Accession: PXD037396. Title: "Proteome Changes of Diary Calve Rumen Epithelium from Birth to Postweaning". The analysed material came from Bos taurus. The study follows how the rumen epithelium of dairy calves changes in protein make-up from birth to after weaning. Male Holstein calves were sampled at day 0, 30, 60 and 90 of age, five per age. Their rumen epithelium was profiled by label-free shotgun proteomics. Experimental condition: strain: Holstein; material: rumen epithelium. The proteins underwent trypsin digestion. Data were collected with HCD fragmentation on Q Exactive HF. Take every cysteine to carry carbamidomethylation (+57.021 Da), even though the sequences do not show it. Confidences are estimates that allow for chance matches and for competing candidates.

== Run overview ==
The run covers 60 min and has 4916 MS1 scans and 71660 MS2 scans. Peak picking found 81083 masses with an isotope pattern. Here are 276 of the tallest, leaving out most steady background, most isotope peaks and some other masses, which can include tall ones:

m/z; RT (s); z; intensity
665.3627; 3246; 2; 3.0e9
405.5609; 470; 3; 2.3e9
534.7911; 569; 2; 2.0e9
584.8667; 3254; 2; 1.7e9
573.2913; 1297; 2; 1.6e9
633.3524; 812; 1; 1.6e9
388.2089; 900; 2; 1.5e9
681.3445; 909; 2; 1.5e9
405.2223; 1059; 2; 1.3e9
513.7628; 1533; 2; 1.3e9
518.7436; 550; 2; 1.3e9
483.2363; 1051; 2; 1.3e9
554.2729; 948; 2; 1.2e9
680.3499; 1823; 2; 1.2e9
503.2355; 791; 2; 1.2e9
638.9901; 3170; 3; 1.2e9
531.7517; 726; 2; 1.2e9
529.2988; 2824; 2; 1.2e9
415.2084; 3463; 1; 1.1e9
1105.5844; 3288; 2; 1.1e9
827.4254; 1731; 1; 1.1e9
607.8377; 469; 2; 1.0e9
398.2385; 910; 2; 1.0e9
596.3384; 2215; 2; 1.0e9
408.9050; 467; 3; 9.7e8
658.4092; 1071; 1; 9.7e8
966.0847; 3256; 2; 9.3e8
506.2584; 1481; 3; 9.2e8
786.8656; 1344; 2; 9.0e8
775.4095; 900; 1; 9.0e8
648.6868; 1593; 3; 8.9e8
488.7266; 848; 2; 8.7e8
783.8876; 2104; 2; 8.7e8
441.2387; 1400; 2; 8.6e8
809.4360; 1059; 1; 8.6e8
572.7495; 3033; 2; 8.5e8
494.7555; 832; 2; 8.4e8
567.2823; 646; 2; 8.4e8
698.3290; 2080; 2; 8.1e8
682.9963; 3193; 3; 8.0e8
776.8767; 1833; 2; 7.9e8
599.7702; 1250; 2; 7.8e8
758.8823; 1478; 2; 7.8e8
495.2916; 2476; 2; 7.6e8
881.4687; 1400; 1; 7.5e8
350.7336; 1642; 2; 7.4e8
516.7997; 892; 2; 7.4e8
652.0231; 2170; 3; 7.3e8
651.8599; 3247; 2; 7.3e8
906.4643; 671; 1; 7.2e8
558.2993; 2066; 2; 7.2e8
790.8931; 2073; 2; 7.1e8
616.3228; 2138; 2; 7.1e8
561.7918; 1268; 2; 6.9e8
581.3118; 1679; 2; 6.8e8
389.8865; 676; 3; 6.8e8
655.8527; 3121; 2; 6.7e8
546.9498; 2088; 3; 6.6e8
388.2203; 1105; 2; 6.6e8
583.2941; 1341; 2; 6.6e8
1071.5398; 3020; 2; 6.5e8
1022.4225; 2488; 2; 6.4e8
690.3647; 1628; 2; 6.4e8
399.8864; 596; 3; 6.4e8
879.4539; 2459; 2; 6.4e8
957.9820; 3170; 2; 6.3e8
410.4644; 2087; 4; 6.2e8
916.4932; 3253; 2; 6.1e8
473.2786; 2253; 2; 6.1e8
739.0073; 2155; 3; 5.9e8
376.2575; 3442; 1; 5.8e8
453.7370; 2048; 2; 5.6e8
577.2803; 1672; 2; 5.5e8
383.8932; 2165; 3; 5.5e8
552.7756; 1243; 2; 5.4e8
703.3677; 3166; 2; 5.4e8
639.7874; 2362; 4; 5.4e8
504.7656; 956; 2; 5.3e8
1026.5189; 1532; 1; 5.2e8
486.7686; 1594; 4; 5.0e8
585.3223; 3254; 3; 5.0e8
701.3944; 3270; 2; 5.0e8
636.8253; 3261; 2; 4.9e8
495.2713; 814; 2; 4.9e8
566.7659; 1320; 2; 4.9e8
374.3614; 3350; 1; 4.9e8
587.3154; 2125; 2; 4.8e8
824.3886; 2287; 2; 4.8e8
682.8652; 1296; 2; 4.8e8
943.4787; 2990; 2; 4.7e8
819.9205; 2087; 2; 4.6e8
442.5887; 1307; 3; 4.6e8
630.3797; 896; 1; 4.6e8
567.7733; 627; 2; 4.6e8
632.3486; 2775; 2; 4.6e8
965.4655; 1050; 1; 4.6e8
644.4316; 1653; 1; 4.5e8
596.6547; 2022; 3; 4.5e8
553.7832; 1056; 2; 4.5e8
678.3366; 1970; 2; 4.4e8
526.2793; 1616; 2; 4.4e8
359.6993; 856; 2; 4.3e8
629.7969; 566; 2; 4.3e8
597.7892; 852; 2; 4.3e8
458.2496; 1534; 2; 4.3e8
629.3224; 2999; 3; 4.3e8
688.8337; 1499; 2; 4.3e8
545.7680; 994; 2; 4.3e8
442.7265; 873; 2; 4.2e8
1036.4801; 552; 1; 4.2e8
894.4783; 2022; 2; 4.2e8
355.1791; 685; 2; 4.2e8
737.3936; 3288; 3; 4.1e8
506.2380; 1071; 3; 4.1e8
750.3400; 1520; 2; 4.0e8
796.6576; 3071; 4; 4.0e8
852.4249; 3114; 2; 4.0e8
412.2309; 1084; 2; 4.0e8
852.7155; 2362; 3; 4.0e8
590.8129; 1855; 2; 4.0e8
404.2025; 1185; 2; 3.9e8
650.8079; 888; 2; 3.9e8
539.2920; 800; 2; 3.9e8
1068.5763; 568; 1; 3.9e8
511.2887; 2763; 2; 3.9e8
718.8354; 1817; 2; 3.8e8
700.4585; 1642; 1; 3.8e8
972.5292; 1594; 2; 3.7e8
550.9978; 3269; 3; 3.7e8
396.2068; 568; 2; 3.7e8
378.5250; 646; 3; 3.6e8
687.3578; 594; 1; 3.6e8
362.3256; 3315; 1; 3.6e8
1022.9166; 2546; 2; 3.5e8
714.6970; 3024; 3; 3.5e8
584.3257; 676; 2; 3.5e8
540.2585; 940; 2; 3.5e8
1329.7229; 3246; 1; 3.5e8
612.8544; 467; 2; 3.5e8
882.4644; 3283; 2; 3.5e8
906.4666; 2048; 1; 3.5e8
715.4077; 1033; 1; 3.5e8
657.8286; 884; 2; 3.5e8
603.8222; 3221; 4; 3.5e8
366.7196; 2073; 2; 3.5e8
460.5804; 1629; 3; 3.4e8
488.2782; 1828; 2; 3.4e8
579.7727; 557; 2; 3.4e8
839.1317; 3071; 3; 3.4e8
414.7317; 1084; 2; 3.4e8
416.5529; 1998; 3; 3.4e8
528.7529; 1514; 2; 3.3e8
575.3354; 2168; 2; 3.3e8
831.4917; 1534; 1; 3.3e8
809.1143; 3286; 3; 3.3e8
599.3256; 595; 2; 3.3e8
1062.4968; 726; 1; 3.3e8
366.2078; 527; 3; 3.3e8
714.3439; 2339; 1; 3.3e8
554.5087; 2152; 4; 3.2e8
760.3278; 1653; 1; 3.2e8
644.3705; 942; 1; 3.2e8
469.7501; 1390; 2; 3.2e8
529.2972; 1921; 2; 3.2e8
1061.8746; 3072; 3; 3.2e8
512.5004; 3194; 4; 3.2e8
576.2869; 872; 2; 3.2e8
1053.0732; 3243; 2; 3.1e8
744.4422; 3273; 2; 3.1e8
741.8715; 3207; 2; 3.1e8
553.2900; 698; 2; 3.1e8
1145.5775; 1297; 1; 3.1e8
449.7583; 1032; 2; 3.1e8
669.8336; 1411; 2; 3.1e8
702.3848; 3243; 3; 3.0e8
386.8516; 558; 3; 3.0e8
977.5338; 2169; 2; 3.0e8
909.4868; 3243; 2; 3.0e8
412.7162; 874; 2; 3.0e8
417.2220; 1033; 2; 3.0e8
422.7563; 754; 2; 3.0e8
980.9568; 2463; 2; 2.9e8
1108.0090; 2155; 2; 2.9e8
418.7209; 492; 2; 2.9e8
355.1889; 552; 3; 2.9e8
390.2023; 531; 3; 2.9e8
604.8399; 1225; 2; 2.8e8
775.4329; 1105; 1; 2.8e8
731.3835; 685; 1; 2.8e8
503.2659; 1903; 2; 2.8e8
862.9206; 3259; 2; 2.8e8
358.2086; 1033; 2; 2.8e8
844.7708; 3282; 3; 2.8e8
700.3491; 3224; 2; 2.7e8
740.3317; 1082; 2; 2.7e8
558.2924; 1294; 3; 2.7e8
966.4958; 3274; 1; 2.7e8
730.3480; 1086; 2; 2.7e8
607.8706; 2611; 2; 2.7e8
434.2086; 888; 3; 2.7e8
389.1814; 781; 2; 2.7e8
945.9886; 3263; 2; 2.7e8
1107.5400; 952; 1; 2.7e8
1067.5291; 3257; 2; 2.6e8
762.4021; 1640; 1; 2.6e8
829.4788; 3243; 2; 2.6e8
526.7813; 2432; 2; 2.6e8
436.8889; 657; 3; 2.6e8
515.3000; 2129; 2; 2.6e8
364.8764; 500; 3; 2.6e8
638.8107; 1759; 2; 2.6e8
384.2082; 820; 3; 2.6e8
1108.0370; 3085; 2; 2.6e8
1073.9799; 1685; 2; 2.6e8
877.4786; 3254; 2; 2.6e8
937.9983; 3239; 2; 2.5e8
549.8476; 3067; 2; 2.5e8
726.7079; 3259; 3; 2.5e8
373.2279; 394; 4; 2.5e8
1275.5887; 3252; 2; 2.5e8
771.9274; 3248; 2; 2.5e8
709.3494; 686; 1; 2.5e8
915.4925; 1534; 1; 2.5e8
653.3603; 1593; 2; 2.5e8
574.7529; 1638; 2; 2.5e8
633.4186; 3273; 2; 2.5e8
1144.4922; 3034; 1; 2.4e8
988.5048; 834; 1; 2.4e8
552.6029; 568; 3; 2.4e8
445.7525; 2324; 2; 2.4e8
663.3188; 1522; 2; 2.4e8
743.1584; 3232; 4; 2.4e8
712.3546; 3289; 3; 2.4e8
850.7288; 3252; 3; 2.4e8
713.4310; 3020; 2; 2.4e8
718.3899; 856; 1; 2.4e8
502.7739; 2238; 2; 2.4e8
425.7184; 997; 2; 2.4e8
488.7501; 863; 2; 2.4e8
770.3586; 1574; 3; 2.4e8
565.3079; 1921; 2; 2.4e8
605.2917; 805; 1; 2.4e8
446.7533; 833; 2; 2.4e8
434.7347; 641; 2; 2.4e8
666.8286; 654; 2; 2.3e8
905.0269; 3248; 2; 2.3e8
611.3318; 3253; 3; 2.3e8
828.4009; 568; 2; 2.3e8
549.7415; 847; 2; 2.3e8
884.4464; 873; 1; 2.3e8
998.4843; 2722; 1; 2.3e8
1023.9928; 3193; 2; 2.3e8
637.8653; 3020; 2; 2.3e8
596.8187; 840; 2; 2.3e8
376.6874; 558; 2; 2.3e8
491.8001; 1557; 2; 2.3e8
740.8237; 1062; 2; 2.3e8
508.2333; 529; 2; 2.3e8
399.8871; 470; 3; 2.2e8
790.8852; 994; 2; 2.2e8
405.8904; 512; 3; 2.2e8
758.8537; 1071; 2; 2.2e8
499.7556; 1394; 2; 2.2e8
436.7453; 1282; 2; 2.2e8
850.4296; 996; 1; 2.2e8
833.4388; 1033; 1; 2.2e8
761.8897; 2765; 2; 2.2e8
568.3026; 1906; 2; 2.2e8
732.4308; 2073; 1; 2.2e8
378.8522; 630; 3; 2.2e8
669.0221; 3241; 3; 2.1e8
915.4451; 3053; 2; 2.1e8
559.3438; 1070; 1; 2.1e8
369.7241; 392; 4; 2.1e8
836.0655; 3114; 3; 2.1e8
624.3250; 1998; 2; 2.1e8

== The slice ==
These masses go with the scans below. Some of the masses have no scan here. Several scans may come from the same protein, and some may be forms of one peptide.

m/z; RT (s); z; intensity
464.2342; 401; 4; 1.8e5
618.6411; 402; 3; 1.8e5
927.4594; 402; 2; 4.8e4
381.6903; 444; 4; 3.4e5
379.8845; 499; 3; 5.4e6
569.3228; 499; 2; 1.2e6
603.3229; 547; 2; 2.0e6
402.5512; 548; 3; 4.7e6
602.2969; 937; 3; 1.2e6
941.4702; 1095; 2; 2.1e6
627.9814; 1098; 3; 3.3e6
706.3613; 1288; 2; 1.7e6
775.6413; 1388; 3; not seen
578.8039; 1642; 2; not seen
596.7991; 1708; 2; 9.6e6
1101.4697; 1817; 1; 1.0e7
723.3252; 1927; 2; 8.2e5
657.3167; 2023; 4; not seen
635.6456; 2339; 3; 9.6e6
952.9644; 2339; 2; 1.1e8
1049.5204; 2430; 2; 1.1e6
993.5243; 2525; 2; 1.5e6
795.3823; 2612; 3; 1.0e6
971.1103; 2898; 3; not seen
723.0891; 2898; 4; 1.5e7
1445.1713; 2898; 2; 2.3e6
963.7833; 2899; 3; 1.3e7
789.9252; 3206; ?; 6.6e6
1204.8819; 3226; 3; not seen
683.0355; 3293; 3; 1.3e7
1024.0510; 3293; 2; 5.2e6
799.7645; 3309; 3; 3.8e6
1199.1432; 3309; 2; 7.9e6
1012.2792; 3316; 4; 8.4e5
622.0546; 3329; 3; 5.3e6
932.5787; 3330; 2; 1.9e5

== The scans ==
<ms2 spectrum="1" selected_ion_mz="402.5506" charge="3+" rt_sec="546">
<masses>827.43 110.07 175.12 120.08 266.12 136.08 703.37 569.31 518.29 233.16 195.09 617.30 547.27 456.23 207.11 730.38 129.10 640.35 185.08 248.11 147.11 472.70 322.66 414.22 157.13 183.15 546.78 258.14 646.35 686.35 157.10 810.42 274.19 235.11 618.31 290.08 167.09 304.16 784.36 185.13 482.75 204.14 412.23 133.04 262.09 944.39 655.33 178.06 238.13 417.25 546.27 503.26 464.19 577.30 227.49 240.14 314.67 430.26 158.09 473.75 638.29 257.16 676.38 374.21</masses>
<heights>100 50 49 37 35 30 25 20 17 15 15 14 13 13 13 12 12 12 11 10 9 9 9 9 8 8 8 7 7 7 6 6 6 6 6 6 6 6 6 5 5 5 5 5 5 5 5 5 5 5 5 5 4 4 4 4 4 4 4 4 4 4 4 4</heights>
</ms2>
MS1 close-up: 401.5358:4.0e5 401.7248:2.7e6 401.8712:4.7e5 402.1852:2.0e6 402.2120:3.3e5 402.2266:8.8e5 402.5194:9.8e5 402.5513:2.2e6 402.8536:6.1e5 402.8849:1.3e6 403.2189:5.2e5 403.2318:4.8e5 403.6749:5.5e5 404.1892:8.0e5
Proposed peptides:
  IAGHPLAQNER | 99%
Marked peaks: H immonium (110.07), a2 (157.13), y1-NH3 (158.09), y1 (175.12), b2 (185.13), int(AGH) (266.12), y2 (304.16), y7^2+ (414.22), y8-H2O^2+ (473.75), y8^2+ (482.75), y4 (546.27), y10^2+ (546.78), y5 (617.30), y6 (730.38), y7-NH3 (810.42), y7 (827.43)

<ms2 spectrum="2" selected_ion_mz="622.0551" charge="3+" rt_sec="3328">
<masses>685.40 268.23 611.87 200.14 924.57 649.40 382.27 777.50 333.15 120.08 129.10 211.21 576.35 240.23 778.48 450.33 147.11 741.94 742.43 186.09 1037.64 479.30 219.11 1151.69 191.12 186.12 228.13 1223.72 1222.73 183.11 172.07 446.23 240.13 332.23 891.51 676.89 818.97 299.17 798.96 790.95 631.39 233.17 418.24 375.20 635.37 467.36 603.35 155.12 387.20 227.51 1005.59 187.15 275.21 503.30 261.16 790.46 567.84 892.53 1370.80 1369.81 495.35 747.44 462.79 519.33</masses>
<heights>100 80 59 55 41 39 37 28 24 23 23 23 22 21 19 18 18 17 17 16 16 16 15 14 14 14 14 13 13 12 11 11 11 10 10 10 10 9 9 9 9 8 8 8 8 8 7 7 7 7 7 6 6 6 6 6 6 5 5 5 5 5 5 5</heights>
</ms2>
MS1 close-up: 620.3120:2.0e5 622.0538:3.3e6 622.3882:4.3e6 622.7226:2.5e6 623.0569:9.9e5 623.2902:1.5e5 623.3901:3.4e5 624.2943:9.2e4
Proposed peptides:
  (myr)-GNIFANLFKGLFGKK | 85%
Marked peaks: F immonium (120.08), y1-H2O (129.10), y1 (147.11), int(AN) (186.09), int(KG) (186.12), int(FA-CO) (191.12), int(NI-CO) (200.14), int(FA) (219.11), int(NI) (228.13), int(IF-CO) (233.17), a1 (240.23), int(IF) (261.16), b1 (268.23), y2 (275.21), int(ANL) (299.17), y3 (332.23), int(FAN) (333.15), int(NIF) (375.20), b2 (382.27), y8^2+ (462.79), a3 (467.36), y4 (479.30), b3 (495.35), int(NLFK) (503.30), y9^2+ (519.33), y10-NH3^2+ (567.84), y10^2+ (576.35), y11-NH3^2+ (603.35), y11^2+ (611.87), y6 (649.40), y12-NH3^2+ (676.89), y12^2+ (685.40), y13^2+ (741.94), y7 (777.50), y14-NH3^2+ (790.46), y14^2+ (798.96), y8 (924.57), y9 (1037.64), y10 (1151.69), y11 (1222.73), y12 (1369.81), y12 iso1 (1370.80)

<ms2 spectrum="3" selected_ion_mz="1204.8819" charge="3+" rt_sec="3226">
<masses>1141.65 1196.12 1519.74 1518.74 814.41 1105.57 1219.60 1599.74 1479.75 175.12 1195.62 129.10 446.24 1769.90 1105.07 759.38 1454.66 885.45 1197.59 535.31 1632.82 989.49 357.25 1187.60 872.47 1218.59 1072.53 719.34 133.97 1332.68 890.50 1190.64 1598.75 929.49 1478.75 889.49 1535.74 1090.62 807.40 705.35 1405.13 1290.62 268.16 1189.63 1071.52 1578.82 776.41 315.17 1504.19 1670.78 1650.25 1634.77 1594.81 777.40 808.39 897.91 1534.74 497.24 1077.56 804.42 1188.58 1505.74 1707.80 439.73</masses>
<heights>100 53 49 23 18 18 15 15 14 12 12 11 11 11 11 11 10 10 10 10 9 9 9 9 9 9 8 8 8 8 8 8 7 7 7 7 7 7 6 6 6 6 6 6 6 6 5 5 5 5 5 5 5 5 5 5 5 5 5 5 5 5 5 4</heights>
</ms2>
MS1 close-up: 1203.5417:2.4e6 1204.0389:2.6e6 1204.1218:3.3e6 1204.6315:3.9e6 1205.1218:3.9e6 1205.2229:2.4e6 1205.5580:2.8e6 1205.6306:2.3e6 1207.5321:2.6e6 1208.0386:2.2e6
Proposed peptides:
  KADYQVVDDEIEANIDEIDISEDDIDDGFRR | 90%
Marked peaks: y1 (175.12), y4^2+ (268.16), b3 (315.17), y7^2+ (439.73), y8^2+ (497.24), y4 (535.31), b6 (705.35), y12^2+ (719.34), b7 (804.42), y15^2+ (897.91), b21^2+ (1188.58), y24^2+ (1405.13), y25^2+ (1454.66), y26^2+ (1504.19)

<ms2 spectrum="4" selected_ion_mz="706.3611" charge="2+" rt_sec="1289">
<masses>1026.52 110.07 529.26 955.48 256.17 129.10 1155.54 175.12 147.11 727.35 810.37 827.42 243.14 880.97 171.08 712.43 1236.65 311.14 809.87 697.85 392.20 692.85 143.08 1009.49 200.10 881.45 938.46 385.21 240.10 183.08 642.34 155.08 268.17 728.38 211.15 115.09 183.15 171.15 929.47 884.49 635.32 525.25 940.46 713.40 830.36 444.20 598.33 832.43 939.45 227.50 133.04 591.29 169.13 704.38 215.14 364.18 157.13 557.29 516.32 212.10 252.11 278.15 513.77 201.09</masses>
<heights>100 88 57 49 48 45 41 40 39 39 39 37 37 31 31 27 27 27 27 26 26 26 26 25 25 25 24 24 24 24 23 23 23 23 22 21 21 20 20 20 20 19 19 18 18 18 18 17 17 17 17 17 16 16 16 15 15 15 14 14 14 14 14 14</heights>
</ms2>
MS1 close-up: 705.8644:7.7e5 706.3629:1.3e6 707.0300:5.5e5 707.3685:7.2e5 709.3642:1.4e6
Proposed peptides:
  AALEAQNALHNMK selected as M+1 | 90%
Marked peaks: H immonium (110.07), a2 (115.09), y1-H2O (129.10), b2 (143.08), y1 (147.11), b3 (256.17), y2 (278.15), b4 (385.21), y3 (392.20), y9^2+ (513.77), y4 (529.26), y5 (642.34), y7 (827.42), y8-NH3 (938.46), y8 (955.48), y9-NH3 (1009.49), y9 (1026.52), y10 (1155.54)

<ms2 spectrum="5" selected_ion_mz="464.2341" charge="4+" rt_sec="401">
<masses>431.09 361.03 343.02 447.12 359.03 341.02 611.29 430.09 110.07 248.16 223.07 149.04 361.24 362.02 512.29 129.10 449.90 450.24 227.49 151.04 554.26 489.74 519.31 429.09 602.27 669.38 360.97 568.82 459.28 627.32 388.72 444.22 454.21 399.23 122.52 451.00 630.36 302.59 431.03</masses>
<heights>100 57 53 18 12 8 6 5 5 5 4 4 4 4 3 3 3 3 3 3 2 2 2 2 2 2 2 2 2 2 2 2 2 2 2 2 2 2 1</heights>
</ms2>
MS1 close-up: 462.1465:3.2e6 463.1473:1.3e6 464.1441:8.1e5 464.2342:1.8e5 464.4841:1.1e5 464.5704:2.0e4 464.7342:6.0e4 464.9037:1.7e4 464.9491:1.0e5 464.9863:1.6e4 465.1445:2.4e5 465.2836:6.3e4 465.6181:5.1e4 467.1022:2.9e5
Proposed peptides:
  KRPEQHSDENNSAITK | 90%
Marked peaks: H immonium (110.07), y1-H2O (129.10), y2 (248.16), y3 (361.24), b6^2+ (388.72), b8^2+ (489.74), y5 (519.31), b9^2+ (554.26), b10-H2O^2+ (602.27), b10^2+ (611.29)

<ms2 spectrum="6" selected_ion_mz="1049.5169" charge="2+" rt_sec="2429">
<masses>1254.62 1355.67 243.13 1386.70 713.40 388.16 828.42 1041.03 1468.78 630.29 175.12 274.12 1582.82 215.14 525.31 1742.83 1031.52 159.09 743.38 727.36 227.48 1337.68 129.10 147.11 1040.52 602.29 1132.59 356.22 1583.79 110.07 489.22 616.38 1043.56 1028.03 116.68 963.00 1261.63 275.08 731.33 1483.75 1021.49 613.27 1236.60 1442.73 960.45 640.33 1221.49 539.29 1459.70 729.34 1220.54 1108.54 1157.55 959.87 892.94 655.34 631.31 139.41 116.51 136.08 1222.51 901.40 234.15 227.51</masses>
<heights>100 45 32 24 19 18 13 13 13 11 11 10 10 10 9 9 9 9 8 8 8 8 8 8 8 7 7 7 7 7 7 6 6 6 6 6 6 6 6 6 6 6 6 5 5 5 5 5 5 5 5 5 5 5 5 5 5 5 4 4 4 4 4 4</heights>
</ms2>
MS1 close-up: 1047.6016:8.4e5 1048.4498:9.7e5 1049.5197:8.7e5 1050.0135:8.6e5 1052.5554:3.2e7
Proposed peptides:
  LEICNLTPDTLTSDSYKK | 99%
Marked peaks: y1-H2O (129.10), Y immonium (136.08), y1 (147.11), a2 (215.14), b2 (243.13), int(IC) (274.12), int(CN) (275.08), b3 (356.22), int(ICN) (388.16), int(CNLT) (489.22), y4 (525.31), b5-NH3 (613.27), b5 (630.29), y5 (640.33), y6 (727.36), b6 (743.38), y7 (828.42), prec-H2O^2+ (1040.52), prec-H2O^2+ iso1 (1041.03), b10 (1157.55), y11-H2O (1236.60), y11 (1254.62), y12-H2O (1337.68), y12 (1355.67), y13 (1468.78), y14 (1582.82), y15 (1742.83)

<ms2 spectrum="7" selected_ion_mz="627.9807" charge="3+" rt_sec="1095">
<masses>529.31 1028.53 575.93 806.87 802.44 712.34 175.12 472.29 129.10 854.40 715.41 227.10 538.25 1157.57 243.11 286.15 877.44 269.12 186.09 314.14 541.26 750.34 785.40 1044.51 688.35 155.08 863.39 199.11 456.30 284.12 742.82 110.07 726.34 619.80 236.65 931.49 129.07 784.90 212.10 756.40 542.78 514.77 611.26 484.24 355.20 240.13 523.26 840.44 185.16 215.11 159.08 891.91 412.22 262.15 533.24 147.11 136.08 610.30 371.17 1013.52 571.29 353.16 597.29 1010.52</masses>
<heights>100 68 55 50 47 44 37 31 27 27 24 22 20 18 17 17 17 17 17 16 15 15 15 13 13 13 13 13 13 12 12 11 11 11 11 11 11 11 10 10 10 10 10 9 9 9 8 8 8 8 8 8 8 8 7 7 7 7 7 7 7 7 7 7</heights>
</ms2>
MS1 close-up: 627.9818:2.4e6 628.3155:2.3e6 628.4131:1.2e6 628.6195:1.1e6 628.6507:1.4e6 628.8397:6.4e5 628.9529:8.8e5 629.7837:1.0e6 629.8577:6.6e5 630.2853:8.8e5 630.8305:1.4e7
Proposed peptides:
  GAGGAGPEKEPESSVGPLSR | 99%
Marked peaks: b2 (129.07), int(GP) (155.08), y1 (175.12), b3 (186.09), int(PE-CO) (199.11), a4 (215.11), int(PE) (227.10), y4^2+ (236.65), b4 (243.11), y2 (262.15), int(GPE) (284.12), a5 (286.15), b5 (314.14), b6-H2O (353.16), int(PEK) (355.20), b6 (371.17), int(GPEK) (412.22), y4 (472.29), int(PEKE) (484.24), y10^2+ (514.77), y5 (529.31), y7 (715.41), y14^2+ (756.40), y15^2+ (784.90), y8-NH3 (785.40), y8 (802.44), b10 (854.40), y18^2+ (877.44), y9 (931.49), y10-H2O (1010.52), y10 (1028.53), y11 (1157.57)

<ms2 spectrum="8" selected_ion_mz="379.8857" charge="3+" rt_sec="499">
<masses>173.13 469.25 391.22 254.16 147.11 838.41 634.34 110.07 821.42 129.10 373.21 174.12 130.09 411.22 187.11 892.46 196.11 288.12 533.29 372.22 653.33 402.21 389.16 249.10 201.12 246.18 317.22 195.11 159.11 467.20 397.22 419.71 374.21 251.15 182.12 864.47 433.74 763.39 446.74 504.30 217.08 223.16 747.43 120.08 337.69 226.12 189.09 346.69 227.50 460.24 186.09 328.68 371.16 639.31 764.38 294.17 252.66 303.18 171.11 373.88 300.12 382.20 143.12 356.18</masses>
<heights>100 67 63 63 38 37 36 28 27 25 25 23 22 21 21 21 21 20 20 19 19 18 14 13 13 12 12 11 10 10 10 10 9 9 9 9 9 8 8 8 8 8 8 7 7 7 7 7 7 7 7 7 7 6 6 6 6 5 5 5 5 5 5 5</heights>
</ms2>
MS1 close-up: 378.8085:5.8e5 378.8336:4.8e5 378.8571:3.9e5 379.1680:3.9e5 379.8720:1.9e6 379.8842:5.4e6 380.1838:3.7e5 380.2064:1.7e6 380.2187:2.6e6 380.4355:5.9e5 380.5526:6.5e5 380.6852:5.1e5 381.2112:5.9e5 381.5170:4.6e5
Proposed peptides:
  RPHLTSEAVK | 99%
Marked peaks: H immonium (110.07), y1-H2O (129.10), y1-NH3 (130.09), int(AV-CO) (143.12), y1 (147.11), y3^2+ (159.11), int(AV) (171.11), b3-H2O^2+ (187.11), int(TS) (189.09), b3^2+ (196.11), int(SE) (217.08), y2 (246.18), int(HL) (251.15), b4^2+ (252.66), b2 (254.16), int(SEA) (288.12), b5-H2O^2+ (294.17), b5^2+ (303.18), y3 (317.22), b6-H2O^2+ (337.69), b6^2+ (346.69), b3-H2O (373.21), prec-H2O^3+ (373.88), prec-NH3^3+ (374.21), int(TSEA) (389.16), b3 (391.22), b7-H2O^2+ (402.21), b7^2+ (411.22), y8-H2O^2+ (433.74), b8^2+ (446.74), b4 (504.30), y5 (533.29), y6 (634.34), y7 (747.43), b7 (821.42), a8 (864.47), b8 (892.46)

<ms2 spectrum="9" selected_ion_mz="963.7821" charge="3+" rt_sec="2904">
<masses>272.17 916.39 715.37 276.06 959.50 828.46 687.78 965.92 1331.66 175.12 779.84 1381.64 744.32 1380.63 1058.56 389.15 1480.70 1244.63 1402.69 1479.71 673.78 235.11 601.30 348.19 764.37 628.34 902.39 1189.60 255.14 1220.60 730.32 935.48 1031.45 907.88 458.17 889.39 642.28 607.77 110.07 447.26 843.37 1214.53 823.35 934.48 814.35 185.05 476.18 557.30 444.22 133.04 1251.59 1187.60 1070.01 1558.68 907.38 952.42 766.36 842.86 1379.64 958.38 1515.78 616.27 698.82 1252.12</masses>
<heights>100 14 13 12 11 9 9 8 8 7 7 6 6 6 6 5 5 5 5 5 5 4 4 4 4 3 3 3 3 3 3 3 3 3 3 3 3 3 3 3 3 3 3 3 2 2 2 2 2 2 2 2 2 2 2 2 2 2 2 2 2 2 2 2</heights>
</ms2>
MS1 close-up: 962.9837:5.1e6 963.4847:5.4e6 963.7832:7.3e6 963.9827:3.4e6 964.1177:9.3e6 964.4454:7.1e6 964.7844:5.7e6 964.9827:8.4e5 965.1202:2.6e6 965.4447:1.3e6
Proposed peptides:
  CDLSYLHTSHCLASGEVMISALGDPR | 99%
Marked peaks: H immonium (110.07), a1 (133.04), y1 (175.12), y2-NH3 (255.14), y2 (272.17), b2 (276.06), b3 (389.15), y4 (444.22), b4-H2O (458.17), b4 (476.18), y5 (557.30), b10^2+ (607.77), y6 (628.34), b11^2+ (687.78), y7 (715.37), b12^2+ (744.32), b13^2+ (779.84), b14-H2O^2+ (814.35), b14^2+ (823.35), y8 (828.46), b15-H2O^2+ (842.86), b15-H2O^2+ iso1 (843.37), b7 (889.39), b16-H2O^2+ (907.38), b16-H2O^2+ iso1 (907.88), b16^2+ (916.39), y9 (959.50), b17^2+ (965.92), b18^2+ (1031.45), y10 (1058.56), y11 (1187.60), b10 (1214.53), y12 (1244.63), y13 (1331.66), y14 (1402.69), y15 (1515.78), b13 (1558.68)

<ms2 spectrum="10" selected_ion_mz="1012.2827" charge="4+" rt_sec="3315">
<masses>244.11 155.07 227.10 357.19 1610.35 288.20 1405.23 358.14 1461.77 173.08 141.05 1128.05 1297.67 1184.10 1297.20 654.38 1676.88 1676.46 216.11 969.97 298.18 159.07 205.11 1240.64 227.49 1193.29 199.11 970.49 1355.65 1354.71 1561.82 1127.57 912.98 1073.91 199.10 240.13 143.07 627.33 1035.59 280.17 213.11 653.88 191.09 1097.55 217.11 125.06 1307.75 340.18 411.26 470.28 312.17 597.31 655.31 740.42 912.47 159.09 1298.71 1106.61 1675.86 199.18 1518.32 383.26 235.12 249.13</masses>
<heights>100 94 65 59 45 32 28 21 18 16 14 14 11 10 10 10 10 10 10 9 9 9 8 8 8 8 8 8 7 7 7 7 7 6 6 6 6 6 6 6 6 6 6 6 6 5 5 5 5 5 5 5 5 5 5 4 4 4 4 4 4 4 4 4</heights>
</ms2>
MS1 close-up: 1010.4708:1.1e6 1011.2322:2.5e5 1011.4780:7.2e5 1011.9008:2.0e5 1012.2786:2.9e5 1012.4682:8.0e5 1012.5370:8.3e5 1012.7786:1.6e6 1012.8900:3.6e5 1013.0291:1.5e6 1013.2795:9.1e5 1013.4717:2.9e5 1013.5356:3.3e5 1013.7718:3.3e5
Proposed peptides:
  GWILPEMPSLITDILLSLDDRFLYFSNWLHGDLR | 99%
Marked peaks: W immonium (159.09), int(PE-CO) (199.11), a2 (216.11), int(PE) (227.10), b2 (244.11), int(PSL-H2O) (280.17), y2 (288.20), int(PSL) (298.18), b3 (357.19), int(PEM) (358.14), int(PSLI) (411.26), b4 (470.28), y5 (597.31), int(PEMPSL) (655.31), y14^2+ (912.47), y14^2+ iso1 (912.98), y15^2+ (969.97), y27^3+ (1073.91), y9 (1097.55), y18^2+ (1127.57), y19^2+ (1184.10), y20^2+ (1240.64), y21^2+ (1297.20), y22^2+ (1354.71), y23^2+ (1405.23), y24^2+ (1461.77), y25^2+ (1518.32), y26^2+ (1561.82), y27^2+ (1610.35), y28^2+ (1675.86)

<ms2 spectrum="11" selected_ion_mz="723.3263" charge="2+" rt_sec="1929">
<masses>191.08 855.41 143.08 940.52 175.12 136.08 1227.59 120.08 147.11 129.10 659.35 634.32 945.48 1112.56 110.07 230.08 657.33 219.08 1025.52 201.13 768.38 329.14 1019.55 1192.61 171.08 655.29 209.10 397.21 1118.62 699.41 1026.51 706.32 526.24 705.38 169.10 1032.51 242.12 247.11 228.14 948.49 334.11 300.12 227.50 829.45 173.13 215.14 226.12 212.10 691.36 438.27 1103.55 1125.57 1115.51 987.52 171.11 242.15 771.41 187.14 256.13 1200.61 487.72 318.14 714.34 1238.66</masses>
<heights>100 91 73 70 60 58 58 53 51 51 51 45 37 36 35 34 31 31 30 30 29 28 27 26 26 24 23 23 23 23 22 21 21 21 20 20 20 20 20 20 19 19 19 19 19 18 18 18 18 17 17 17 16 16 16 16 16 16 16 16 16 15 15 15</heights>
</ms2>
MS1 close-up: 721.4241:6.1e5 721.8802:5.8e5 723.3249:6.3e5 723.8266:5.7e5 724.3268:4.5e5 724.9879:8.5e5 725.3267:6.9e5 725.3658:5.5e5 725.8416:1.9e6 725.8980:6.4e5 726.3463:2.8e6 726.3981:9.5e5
Proposed peptides:
  SMDSGISLEESYK | 99%
Marked peaks: y1-H2O (129.10), Y immonium (136.08), y1 (147.11), a2 (191.08), b2 (219.08), b3 (334.11), y3 (397.21), y4 (526.24), y5 (655.29), y6 (768.38), y7 (855.41), y9 (1025.52), y10 (1112.56), y11 (1227.59)

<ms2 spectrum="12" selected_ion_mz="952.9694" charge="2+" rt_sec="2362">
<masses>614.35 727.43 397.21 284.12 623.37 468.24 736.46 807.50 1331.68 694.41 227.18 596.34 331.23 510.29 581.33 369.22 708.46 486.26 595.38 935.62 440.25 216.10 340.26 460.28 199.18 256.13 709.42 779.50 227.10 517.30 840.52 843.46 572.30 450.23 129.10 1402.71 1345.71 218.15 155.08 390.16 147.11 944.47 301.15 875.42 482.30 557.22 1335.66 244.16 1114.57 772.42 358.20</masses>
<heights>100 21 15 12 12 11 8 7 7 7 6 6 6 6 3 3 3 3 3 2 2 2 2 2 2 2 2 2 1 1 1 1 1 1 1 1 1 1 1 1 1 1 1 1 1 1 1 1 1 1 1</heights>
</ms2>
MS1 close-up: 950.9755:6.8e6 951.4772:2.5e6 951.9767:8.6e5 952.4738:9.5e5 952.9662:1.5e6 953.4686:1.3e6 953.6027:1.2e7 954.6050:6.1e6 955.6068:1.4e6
Proposed peptides:
  NTGTEAPDYLATVDVNPK | 90%
Marked peaks: y1 (147.11), b2 (216.10), y2 (244.16), y3 (358.20), y4-NH3 (440.25), b6-NH3 (557.22), y5 (572.30), y7 (772.42), y8 (843.46), y12 (1331.68), y13 (1402.71)

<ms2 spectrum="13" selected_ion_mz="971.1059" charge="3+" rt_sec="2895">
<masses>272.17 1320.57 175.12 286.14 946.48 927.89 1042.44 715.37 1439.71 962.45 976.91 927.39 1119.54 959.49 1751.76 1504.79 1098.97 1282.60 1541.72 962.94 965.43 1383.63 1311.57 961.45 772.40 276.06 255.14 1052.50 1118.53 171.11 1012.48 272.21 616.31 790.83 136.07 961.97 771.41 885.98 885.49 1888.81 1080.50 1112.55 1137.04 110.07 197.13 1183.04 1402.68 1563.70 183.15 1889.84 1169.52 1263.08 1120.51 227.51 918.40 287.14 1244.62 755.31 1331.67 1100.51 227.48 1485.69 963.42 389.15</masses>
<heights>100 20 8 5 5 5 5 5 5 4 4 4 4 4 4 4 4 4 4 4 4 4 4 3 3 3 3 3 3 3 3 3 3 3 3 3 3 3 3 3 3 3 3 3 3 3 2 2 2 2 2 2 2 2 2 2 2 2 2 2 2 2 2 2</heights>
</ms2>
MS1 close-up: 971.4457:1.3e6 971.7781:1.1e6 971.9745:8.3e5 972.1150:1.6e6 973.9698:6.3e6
Proposed peptides: no peptide assigned

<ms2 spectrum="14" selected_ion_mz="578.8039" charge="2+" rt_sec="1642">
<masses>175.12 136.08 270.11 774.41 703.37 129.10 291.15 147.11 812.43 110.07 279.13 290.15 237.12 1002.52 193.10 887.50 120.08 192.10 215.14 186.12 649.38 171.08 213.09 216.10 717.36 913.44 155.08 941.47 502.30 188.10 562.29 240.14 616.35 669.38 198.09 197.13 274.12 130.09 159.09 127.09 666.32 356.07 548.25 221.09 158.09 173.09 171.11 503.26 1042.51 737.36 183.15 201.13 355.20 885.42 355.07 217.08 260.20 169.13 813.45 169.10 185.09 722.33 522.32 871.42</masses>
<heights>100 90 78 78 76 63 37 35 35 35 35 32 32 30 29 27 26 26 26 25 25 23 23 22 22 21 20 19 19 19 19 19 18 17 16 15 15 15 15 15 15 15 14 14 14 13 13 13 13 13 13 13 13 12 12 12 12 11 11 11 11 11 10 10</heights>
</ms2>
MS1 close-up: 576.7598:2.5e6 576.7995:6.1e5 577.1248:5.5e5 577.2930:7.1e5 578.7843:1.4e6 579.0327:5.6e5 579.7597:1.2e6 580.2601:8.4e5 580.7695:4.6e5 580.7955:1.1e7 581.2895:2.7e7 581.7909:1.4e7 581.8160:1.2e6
Proposed peptides:
  GPDLASLQAER | 99%
Marked peaks: a2 (127.09), b2 (155.08), y1-NH3 (158.09), y1 (175.12), b3 (270.11), y4 (503.26), y5 (616.35), y6 (703.37), y7 (774.41), y8 (887.50), y9 (1002.52)

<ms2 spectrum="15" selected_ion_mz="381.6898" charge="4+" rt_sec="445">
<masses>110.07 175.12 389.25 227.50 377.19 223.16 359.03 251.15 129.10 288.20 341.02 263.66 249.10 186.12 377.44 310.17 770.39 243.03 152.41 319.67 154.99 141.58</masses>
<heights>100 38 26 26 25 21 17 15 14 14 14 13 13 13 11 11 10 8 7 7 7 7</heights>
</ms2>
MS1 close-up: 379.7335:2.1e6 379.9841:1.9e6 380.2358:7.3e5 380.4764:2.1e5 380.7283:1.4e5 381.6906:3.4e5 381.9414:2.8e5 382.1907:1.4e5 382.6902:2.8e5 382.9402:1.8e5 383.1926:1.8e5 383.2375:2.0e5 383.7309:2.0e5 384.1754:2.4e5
Proposed peptides:
  HIQSCKDEHTLR | 99%
Marked peaks: H immonium (110.07), y1 (175.12), y3-H2O^2+ (186.12), a2 (223.16), b2 (251.15), y4^2+ (263.66), y2 (288.20), prec-H2O^4+ (377.19), prec-NH3^4+ (377.44), y3 (389.25), y6 (770.39)

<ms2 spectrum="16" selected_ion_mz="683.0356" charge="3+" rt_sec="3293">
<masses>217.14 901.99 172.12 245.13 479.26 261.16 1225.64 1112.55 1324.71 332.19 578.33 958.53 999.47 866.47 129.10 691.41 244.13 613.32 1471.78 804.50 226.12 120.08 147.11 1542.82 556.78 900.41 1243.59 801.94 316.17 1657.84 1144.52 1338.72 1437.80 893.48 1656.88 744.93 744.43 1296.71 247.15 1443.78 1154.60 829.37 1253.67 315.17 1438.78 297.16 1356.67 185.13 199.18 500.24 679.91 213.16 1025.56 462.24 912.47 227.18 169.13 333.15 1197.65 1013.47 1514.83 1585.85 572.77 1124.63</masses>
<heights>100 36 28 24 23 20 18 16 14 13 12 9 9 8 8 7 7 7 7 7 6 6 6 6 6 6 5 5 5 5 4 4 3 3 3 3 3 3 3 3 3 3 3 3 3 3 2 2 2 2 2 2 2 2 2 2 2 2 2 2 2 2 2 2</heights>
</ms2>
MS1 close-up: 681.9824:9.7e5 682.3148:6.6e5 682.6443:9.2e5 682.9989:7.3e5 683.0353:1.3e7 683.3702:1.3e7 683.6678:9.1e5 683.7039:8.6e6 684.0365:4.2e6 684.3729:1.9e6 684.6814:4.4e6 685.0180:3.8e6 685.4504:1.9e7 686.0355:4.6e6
Proposed peptides:
  MLAEDELRDAVLLVFANK | 99%
Marked peaks: F immonium (120.08), y1-H2O (129.10), y1 (147.11), int(LA) (185.13), int(LL-CO) (199.18), int(VL) (213.16), a2 (217.14), int(LL) (227.18), y2-NH3 (244.13), b2 (245.13), int(VF) (247.15), y2 (261.16), y3-NH3 (315.17), b3 (316.17), y3 (332.19), y4-NH3 (462.24), y4 (479.26), b10^2+ (572.77), y5 (578.33), y12^2+ (679.91), y6 (691.41), y13^2+ (744.43), y13^2+ iso1 (744.93), y14^2+ (801.94), y7 (804.50), y15^2+ (866.47), y16-NH3^2+ (893.48), y16^2+ (901.99), y17^2+ (958.53), b10 (1144.52), b11 (1243.59), b12 (1356.67), y14-NH3 (1585.85)

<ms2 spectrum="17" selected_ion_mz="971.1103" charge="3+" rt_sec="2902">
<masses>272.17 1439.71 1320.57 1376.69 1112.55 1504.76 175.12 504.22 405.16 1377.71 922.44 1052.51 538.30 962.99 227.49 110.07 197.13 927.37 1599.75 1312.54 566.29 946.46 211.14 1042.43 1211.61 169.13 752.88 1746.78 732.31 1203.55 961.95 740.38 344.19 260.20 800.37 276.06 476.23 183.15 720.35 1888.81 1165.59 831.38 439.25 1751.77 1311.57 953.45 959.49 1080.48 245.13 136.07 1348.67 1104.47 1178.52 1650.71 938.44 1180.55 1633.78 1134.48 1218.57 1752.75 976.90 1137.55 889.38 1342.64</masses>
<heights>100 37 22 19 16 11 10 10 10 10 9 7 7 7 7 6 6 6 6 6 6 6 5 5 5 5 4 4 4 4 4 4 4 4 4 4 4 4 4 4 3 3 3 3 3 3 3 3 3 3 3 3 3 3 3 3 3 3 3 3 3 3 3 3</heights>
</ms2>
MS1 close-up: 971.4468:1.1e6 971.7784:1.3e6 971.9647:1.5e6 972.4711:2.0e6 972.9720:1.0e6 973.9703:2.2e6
Proposed peptides:
  CDLSYLHTSHCLASGEVMISALGDPR + a sodium ion in place of a proton (+21.982 Da) (site open) | 40%
Marked peaks: H immonium (110.07), Y immonium (136.07), y1 (175.12), y2 (272.17), b2 (276.06), b7 (889.38), b16^2+ (927.37), y9 (959.49), b17^2+ (976.90), b18^2+ (1042.43), y20^2+ (1080.48), y22^2+ (1218.57), b24-H2O^2+ (1311.57), b24^2+ (1320.57)

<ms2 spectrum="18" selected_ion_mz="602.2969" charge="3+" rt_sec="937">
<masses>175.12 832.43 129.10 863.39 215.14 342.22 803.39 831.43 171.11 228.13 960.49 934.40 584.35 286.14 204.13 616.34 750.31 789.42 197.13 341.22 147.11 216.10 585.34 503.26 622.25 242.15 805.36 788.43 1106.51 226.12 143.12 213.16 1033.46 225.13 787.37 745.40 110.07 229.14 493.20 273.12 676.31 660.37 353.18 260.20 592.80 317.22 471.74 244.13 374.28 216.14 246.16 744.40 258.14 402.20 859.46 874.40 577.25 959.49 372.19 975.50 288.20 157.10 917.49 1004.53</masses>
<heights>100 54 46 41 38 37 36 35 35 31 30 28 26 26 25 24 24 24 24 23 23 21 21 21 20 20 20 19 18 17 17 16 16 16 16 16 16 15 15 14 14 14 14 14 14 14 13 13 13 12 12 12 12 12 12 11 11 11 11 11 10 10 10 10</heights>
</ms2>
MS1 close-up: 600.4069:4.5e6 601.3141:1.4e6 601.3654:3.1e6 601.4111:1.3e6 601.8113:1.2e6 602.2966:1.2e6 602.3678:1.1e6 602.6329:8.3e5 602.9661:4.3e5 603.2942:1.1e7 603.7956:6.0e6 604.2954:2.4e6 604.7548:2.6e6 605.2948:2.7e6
Proposed peptides:
  FRPEQESKPGPFEEK | 90%
Marked peaks: y1-H2O (129.10), y1 (147.11), y2-H2O (258.14), y7^2+ (402.20), b6 (787.37), y7 (803.39), b7 (874.40)
Probably co-isolated: VAVEEVDEEGK, charge 2, m/z 602.29; its peaks: b2 (171.11), y2 (204.13), y5 (577.25), y6 (676.31), y7 (805.36), y8 (934.40), y9 (1033.46)

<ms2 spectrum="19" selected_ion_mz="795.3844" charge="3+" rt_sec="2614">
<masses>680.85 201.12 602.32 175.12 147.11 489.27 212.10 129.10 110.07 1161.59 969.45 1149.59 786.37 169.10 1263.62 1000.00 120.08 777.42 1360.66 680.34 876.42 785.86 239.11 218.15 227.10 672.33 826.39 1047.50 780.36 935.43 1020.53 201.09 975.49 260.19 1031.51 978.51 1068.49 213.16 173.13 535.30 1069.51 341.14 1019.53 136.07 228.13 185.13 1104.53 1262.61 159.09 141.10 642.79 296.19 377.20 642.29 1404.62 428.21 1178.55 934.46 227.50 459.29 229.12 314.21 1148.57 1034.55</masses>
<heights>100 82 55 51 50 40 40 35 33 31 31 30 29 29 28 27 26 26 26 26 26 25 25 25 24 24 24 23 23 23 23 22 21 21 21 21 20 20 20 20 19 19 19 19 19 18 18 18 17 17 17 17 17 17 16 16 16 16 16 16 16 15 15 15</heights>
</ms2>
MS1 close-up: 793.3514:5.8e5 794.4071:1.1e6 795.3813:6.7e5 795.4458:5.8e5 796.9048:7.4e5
Proposed peptides:
  APESQLSPHSSASEVCAWLQAK selected as M+1 | 70%
Marked peaks: H immonium (110.07), y1-H2O (129.10), a2 (141.10), y1 (147.11), W immonium (159.09), b2 (169.10), y2-NH3 (201.12), y2 (218.15), y4 (459.29), y7 (876.42), y18^2+ (1000.00), y9 (1104.53), y11 (1262.61)

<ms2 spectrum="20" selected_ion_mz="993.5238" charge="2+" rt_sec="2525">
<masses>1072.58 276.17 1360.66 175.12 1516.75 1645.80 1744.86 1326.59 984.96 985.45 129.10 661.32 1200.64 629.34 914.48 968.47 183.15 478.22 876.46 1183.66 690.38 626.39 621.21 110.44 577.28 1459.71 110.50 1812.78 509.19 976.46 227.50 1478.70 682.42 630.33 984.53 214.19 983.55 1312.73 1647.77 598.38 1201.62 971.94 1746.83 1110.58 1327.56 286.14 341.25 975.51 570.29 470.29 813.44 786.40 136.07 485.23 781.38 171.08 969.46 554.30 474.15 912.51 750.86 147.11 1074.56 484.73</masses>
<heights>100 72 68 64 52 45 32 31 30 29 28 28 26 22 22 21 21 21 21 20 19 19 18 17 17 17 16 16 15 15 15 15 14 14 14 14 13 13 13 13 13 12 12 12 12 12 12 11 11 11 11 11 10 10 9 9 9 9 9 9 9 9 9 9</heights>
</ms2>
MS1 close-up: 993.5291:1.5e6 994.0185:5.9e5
Proposed peptides:
  KIVEGVCQPVWLVSDTR | 99%
Marked peaks: y1 (175.12), a2 (214.19), y2 (276.17), int(VEG) (286.14), b3 (341.25), b4 (470.29), y4 (478.22), y5 (577.28), b6 (626.39), y6 (690.38), b7 (786.40), y7 (876.46), b8 (914.48), y8 (975.51), prec-H2O^2+ (984.53), y9 (1072.58), b10 (1110.58), y10 (1200.64), y11 (1360.66), y13 (1516.75), y14 (1645.80), y15 (1744.86)

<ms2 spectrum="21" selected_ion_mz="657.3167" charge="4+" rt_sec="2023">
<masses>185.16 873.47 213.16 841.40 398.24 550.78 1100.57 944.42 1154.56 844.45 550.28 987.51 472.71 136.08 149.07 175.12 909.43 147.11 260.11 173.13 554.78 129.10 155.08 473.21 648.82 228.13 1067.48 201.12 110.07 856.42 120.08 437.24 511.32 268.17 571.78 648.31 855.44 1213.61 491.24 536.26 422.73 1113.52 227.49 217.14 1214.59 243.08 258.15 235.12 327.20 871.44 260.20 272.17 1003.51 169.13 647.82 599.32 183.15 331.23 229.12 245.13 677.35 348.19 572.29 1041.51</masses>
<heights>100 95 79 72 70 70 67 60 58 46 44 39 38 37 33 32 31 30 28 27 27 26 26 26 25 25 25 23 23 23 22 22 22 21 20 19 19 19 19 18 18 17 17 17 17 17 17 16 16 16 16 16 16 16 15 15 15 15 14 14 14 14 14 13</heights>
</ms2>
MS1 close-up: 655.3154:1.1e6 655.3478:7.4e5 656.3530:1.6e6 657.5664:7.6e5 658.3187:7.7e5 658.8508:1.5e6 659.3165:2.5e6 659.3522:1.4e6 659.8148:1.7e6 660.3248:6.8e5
Proposed peptides:
  MQPQQHPSPVAEAAPLPHCPMFR | 90%
Marked peaks: H immonium (110.07), F immonium (120.08), y1 (175.12), b2-NH3 (243.08), b2 (260.11), y7^2+ (472.71), y4 (550.28), y11^2+ (648.82), y7 (944.42), b10-NH3 (1113.52), y9 (1154.56)

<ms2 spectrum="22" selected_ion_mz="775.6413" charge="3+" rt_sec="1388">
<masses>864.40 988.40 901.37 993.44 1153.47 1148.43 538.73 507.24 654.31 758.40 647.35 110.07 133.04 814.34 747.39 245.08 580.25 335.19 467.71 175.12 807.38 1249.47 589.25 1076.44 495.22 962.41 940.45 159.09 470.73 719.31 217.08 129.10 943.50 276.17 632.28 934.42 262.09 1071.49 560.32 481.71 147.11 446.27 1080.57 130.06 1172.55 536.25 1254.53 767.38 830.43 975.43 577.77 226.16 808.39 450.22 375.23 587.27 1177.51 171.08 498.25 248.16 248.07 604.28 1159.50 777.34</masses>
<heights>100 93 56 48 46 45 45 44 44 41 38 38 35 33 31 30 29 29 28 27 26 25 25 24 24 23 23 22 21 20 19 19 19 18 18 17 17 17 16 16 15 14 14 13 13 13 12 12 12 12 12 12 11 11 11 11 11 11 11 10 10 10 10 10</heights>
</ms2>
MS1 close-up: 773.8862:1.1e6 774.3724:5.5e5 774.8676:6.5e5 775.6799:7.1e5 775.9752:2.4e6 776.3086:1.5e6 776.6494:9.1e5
Proposed peptides:
  DELHHSGWNTCSSCFGDSTK | 90%
Marked peaks: H immonium (110.07), y1-H2O (129.10), C(cam) immonium (133.04), y1 (147.11), y3-H2O^2+ (159.09), a2 (217.08), b2 (245.08), int(CS) (248.07), y2 (248.16), int(TC) (262.09), y3 (335.19), y4 (450.22), b8^2+ (481.71), b4 (495.22), y5 (507.24), b9^2+ (538.73), b10-H2O^2+ (580.25), b10^2+ (589.25), a5 (604.28), b5 (632.28), y6 (654.31), b6 (719.31), y7 (814.34), y8 (901.37), b8 (962.41), y9 (988.40), b9 (1076.44), y10 (1148.43), b10 (1177.51), y11 (1249.47)
Probably co-isolated: PKHEFSVDMTCEGCSNAVTR, charge 3, m/z 775.68; its peaks: y1 (175.12), y2 (276.17), y3 (375.23), y4 (446.27), y5 (560.32), y7 (807.38), y8 (864.40), b8 (940.45), y9 (993.44), b9 (1071.49), y10 (1153.47)

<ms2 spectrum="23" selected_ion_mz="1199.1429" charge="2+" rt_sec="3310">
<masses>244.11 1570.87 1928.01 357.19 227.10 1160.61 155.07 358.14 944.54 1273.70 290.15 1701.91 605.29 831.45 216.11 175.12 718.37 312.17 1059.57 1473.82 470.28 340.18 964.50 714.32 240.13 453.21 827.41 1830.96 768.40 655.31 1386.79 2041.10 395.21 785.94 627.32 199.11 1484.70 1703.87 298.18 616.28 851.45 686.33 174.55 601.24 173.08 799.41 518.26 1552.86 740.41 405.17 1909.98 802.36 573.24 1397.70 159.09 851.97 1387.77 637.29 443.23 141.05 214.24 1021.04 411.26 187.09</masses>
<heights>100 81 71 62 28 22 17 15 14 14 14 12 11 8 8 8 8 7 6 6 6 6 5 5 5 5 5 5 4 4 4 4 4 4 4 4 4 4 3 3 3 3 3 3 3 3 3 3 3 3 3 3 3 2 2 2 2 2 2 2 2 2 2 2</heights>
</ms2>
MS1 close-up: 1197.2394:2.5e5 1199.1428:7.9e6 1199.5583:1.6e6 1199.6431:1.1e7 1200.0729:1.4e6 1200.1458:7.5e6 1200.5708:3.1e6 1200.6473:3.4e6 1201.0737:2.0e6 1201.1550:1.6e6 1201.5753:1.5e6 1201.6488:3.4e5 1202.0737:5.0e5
Relative to scan 10, this peptide measures about 1648.83 Da lighter. Recurring here: scan 10's b2, b3 and b4. Moved by the same mass, divided by the ion's charge: scan 10's y27^2+ to 785.94 (y14^2+ here), y28^2+ to 851.45 (y15^2+ here).
Proposed peptides:
  GWILPEMPSLITDILLSLDDR | 99%
Marked peaks: W immonium (159.09), y1 (175.12), a2 (216.11), int(PE) (227.10), b2 (244.11), y2 (290.15), int(PSL) (298.18), b3 (357.19), int(PEM) (358.14), y3 (405.17), int(PSLI) (411.26), b4 (470.28), y4 (518.26), y5 (605.29), int(PEMPSL) (655.31), y6 (718.37), y14^2+ (785.94), a7 (799.41), b7 (827.41), y7 (831.45), y15^2+ (851.45), y8 (944.54), y17^2+ (964.50), y18^2+ (1021.04), y9 (1059.57), y10 (1160.61), y11 (1273.70), y12 (1386.79), y13 (1473.82), y14-H2O (1552.86), y14 (1570.87), y15 (1701.91), y16 (1830.96), y17-H2O (1909.98), y17 (1928.01), y18 (2041.10)

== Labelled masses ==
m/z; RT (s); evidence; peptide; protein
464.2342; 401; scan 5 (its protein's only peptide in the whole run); KRPEQHSDENNSAITK; CEBPZ (rests on one peptide)
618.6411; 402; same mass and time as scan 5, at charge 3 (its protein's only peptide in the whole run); KRPEQHSDENNSAITK; CEBPZ (rests on one peptide)
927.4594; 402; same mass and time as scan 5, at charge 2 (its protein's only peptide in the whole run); KRPEQHSDENNSAITK; CEBPZ (rests on one peptide)
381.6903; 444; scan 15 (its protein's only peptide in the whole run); HIQSCKDEHTLR; MYO9B (rests on one peptide)
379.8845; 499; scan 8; RPHLTSEAVK; EPS8L1
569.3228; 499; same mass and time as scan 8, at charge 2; RPHLTSEAVK; EPS8L1
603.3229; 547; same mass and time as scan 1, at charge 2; IAGHPLAQNER; SNX12
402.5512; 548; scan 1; IAGHPLAQNER; SNX12
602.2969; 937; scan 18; FRPEQESKPGPFEEK; MRPL2
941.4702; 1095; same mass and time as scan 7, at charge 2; GAGGAGPEKEPESSVGPLSR; LAD1
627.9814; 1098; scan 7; GAGGAGPEKEPESSVGPLSR; LAD1
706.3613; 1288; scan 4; AALEAQNALHNMK selected as M+1; -
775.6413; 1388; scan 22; DELHHSGWNTCSSCFGDSTK; SELENBP1
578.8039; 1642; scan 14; GPDLASLQAER; EPS8L1
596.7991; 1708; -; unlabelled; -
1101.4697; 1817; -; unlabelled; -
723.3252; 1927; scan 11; SMDSGISLEESYK; CASP3
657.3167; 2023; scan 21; MQPQQHPSPVAEAAPLPHCPMFR; EPS8L1
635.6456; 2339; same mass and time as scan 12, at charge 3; NTGTEAPDYLATVDVNPK; SELENBP1
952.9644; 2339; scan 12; NTGTEAPDYLATVDVNPK; SELENBP1
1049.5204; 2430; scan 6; LEICNLTPDTLTSDSYKK; CAPN2
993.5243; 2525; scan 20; KIVEGVCQPVWLVSDTR; PMVK
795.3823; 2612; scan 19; APESQLSPHSSASEVCAWLQAK selected as M+1 (uncertain); EPS8L1, if the peptide is right
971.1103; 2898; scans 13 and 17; CDLSYLHTSHCLASGEVMISALGDPR and a sodium ion in place of a proton (+21.982 Da), position not fixed by the fragments (only a guess); SELENBP1, if the peptide is right
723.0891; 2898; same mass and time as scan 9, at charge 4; CDLSYLHTSHCLASGEVMISALGDPR; SELENBP1
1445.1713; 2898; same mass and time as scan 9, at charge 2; CDLSYLHTSHCLASGEVMISALGDPR; SELENBP1
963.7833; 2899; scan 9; CDLSYLHTSHCLASGEVMISALGDPR; SELENBP1
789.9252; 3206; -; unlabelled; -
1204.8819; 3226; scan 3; KADYQVVDDEIEANIDEIDISEDDIDDGFRR; CAPN2
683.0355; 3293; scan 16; MLAEDELRDAVLLVFANK; ARF1 (or a close relative)
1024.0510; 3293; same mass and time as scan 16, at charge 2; MLAEDELRDAVLLVFANK; ARF1 (or a close relative)
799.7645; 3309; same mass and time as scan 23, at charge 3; GWILPEMPSLITDILLSLDDR; SELENBP1
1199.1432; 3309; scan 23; GWILPEMPSLITDILLSLDDR; SELENBP1
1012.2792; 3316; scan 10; GWILPEMPSLITDILLSLDDRFLYFSNWLHGDLR; SELENBP1
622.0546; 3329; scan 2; (myr)-GNIFANLFKGLFGKK; ARF1
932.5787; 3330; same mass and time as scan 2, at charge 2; (myr)-GNIFANLFKGLFGKK; ARF1

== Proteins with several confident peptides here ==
- Scans 2 and 16: 2 peptides of ADP-ribosylation factor 1 (ARF1, P84080). These scans cover residues 2-16 and 110-127 of its 181 residues. 1 of the peptides could also come from a close relative.
- Scans 3 and 6: 2 peptides of Calpain-2 catalytic subunit (CAPN2, Q27971). These scans cover residues 338-355 and 506-536 of its 700 residues.
- Scans 8, 14 and 21: 3 peptides of EPS8 like 1 (EPS8L1, A0ABI0P7P4). These scans cover residues 237-259, 308-318 and 433-442 of its 814 residues. Scan 19 may belong here too.
- Scans 9, 10, 12, 22 and 23: 5 peptides of Methanethiol oxidase (SELENBP1, Q2KJ32). These scans cover residues 35-52, 70-89, 131-156 and 300-333 of its 472 residues. Scan 17 may belong here too.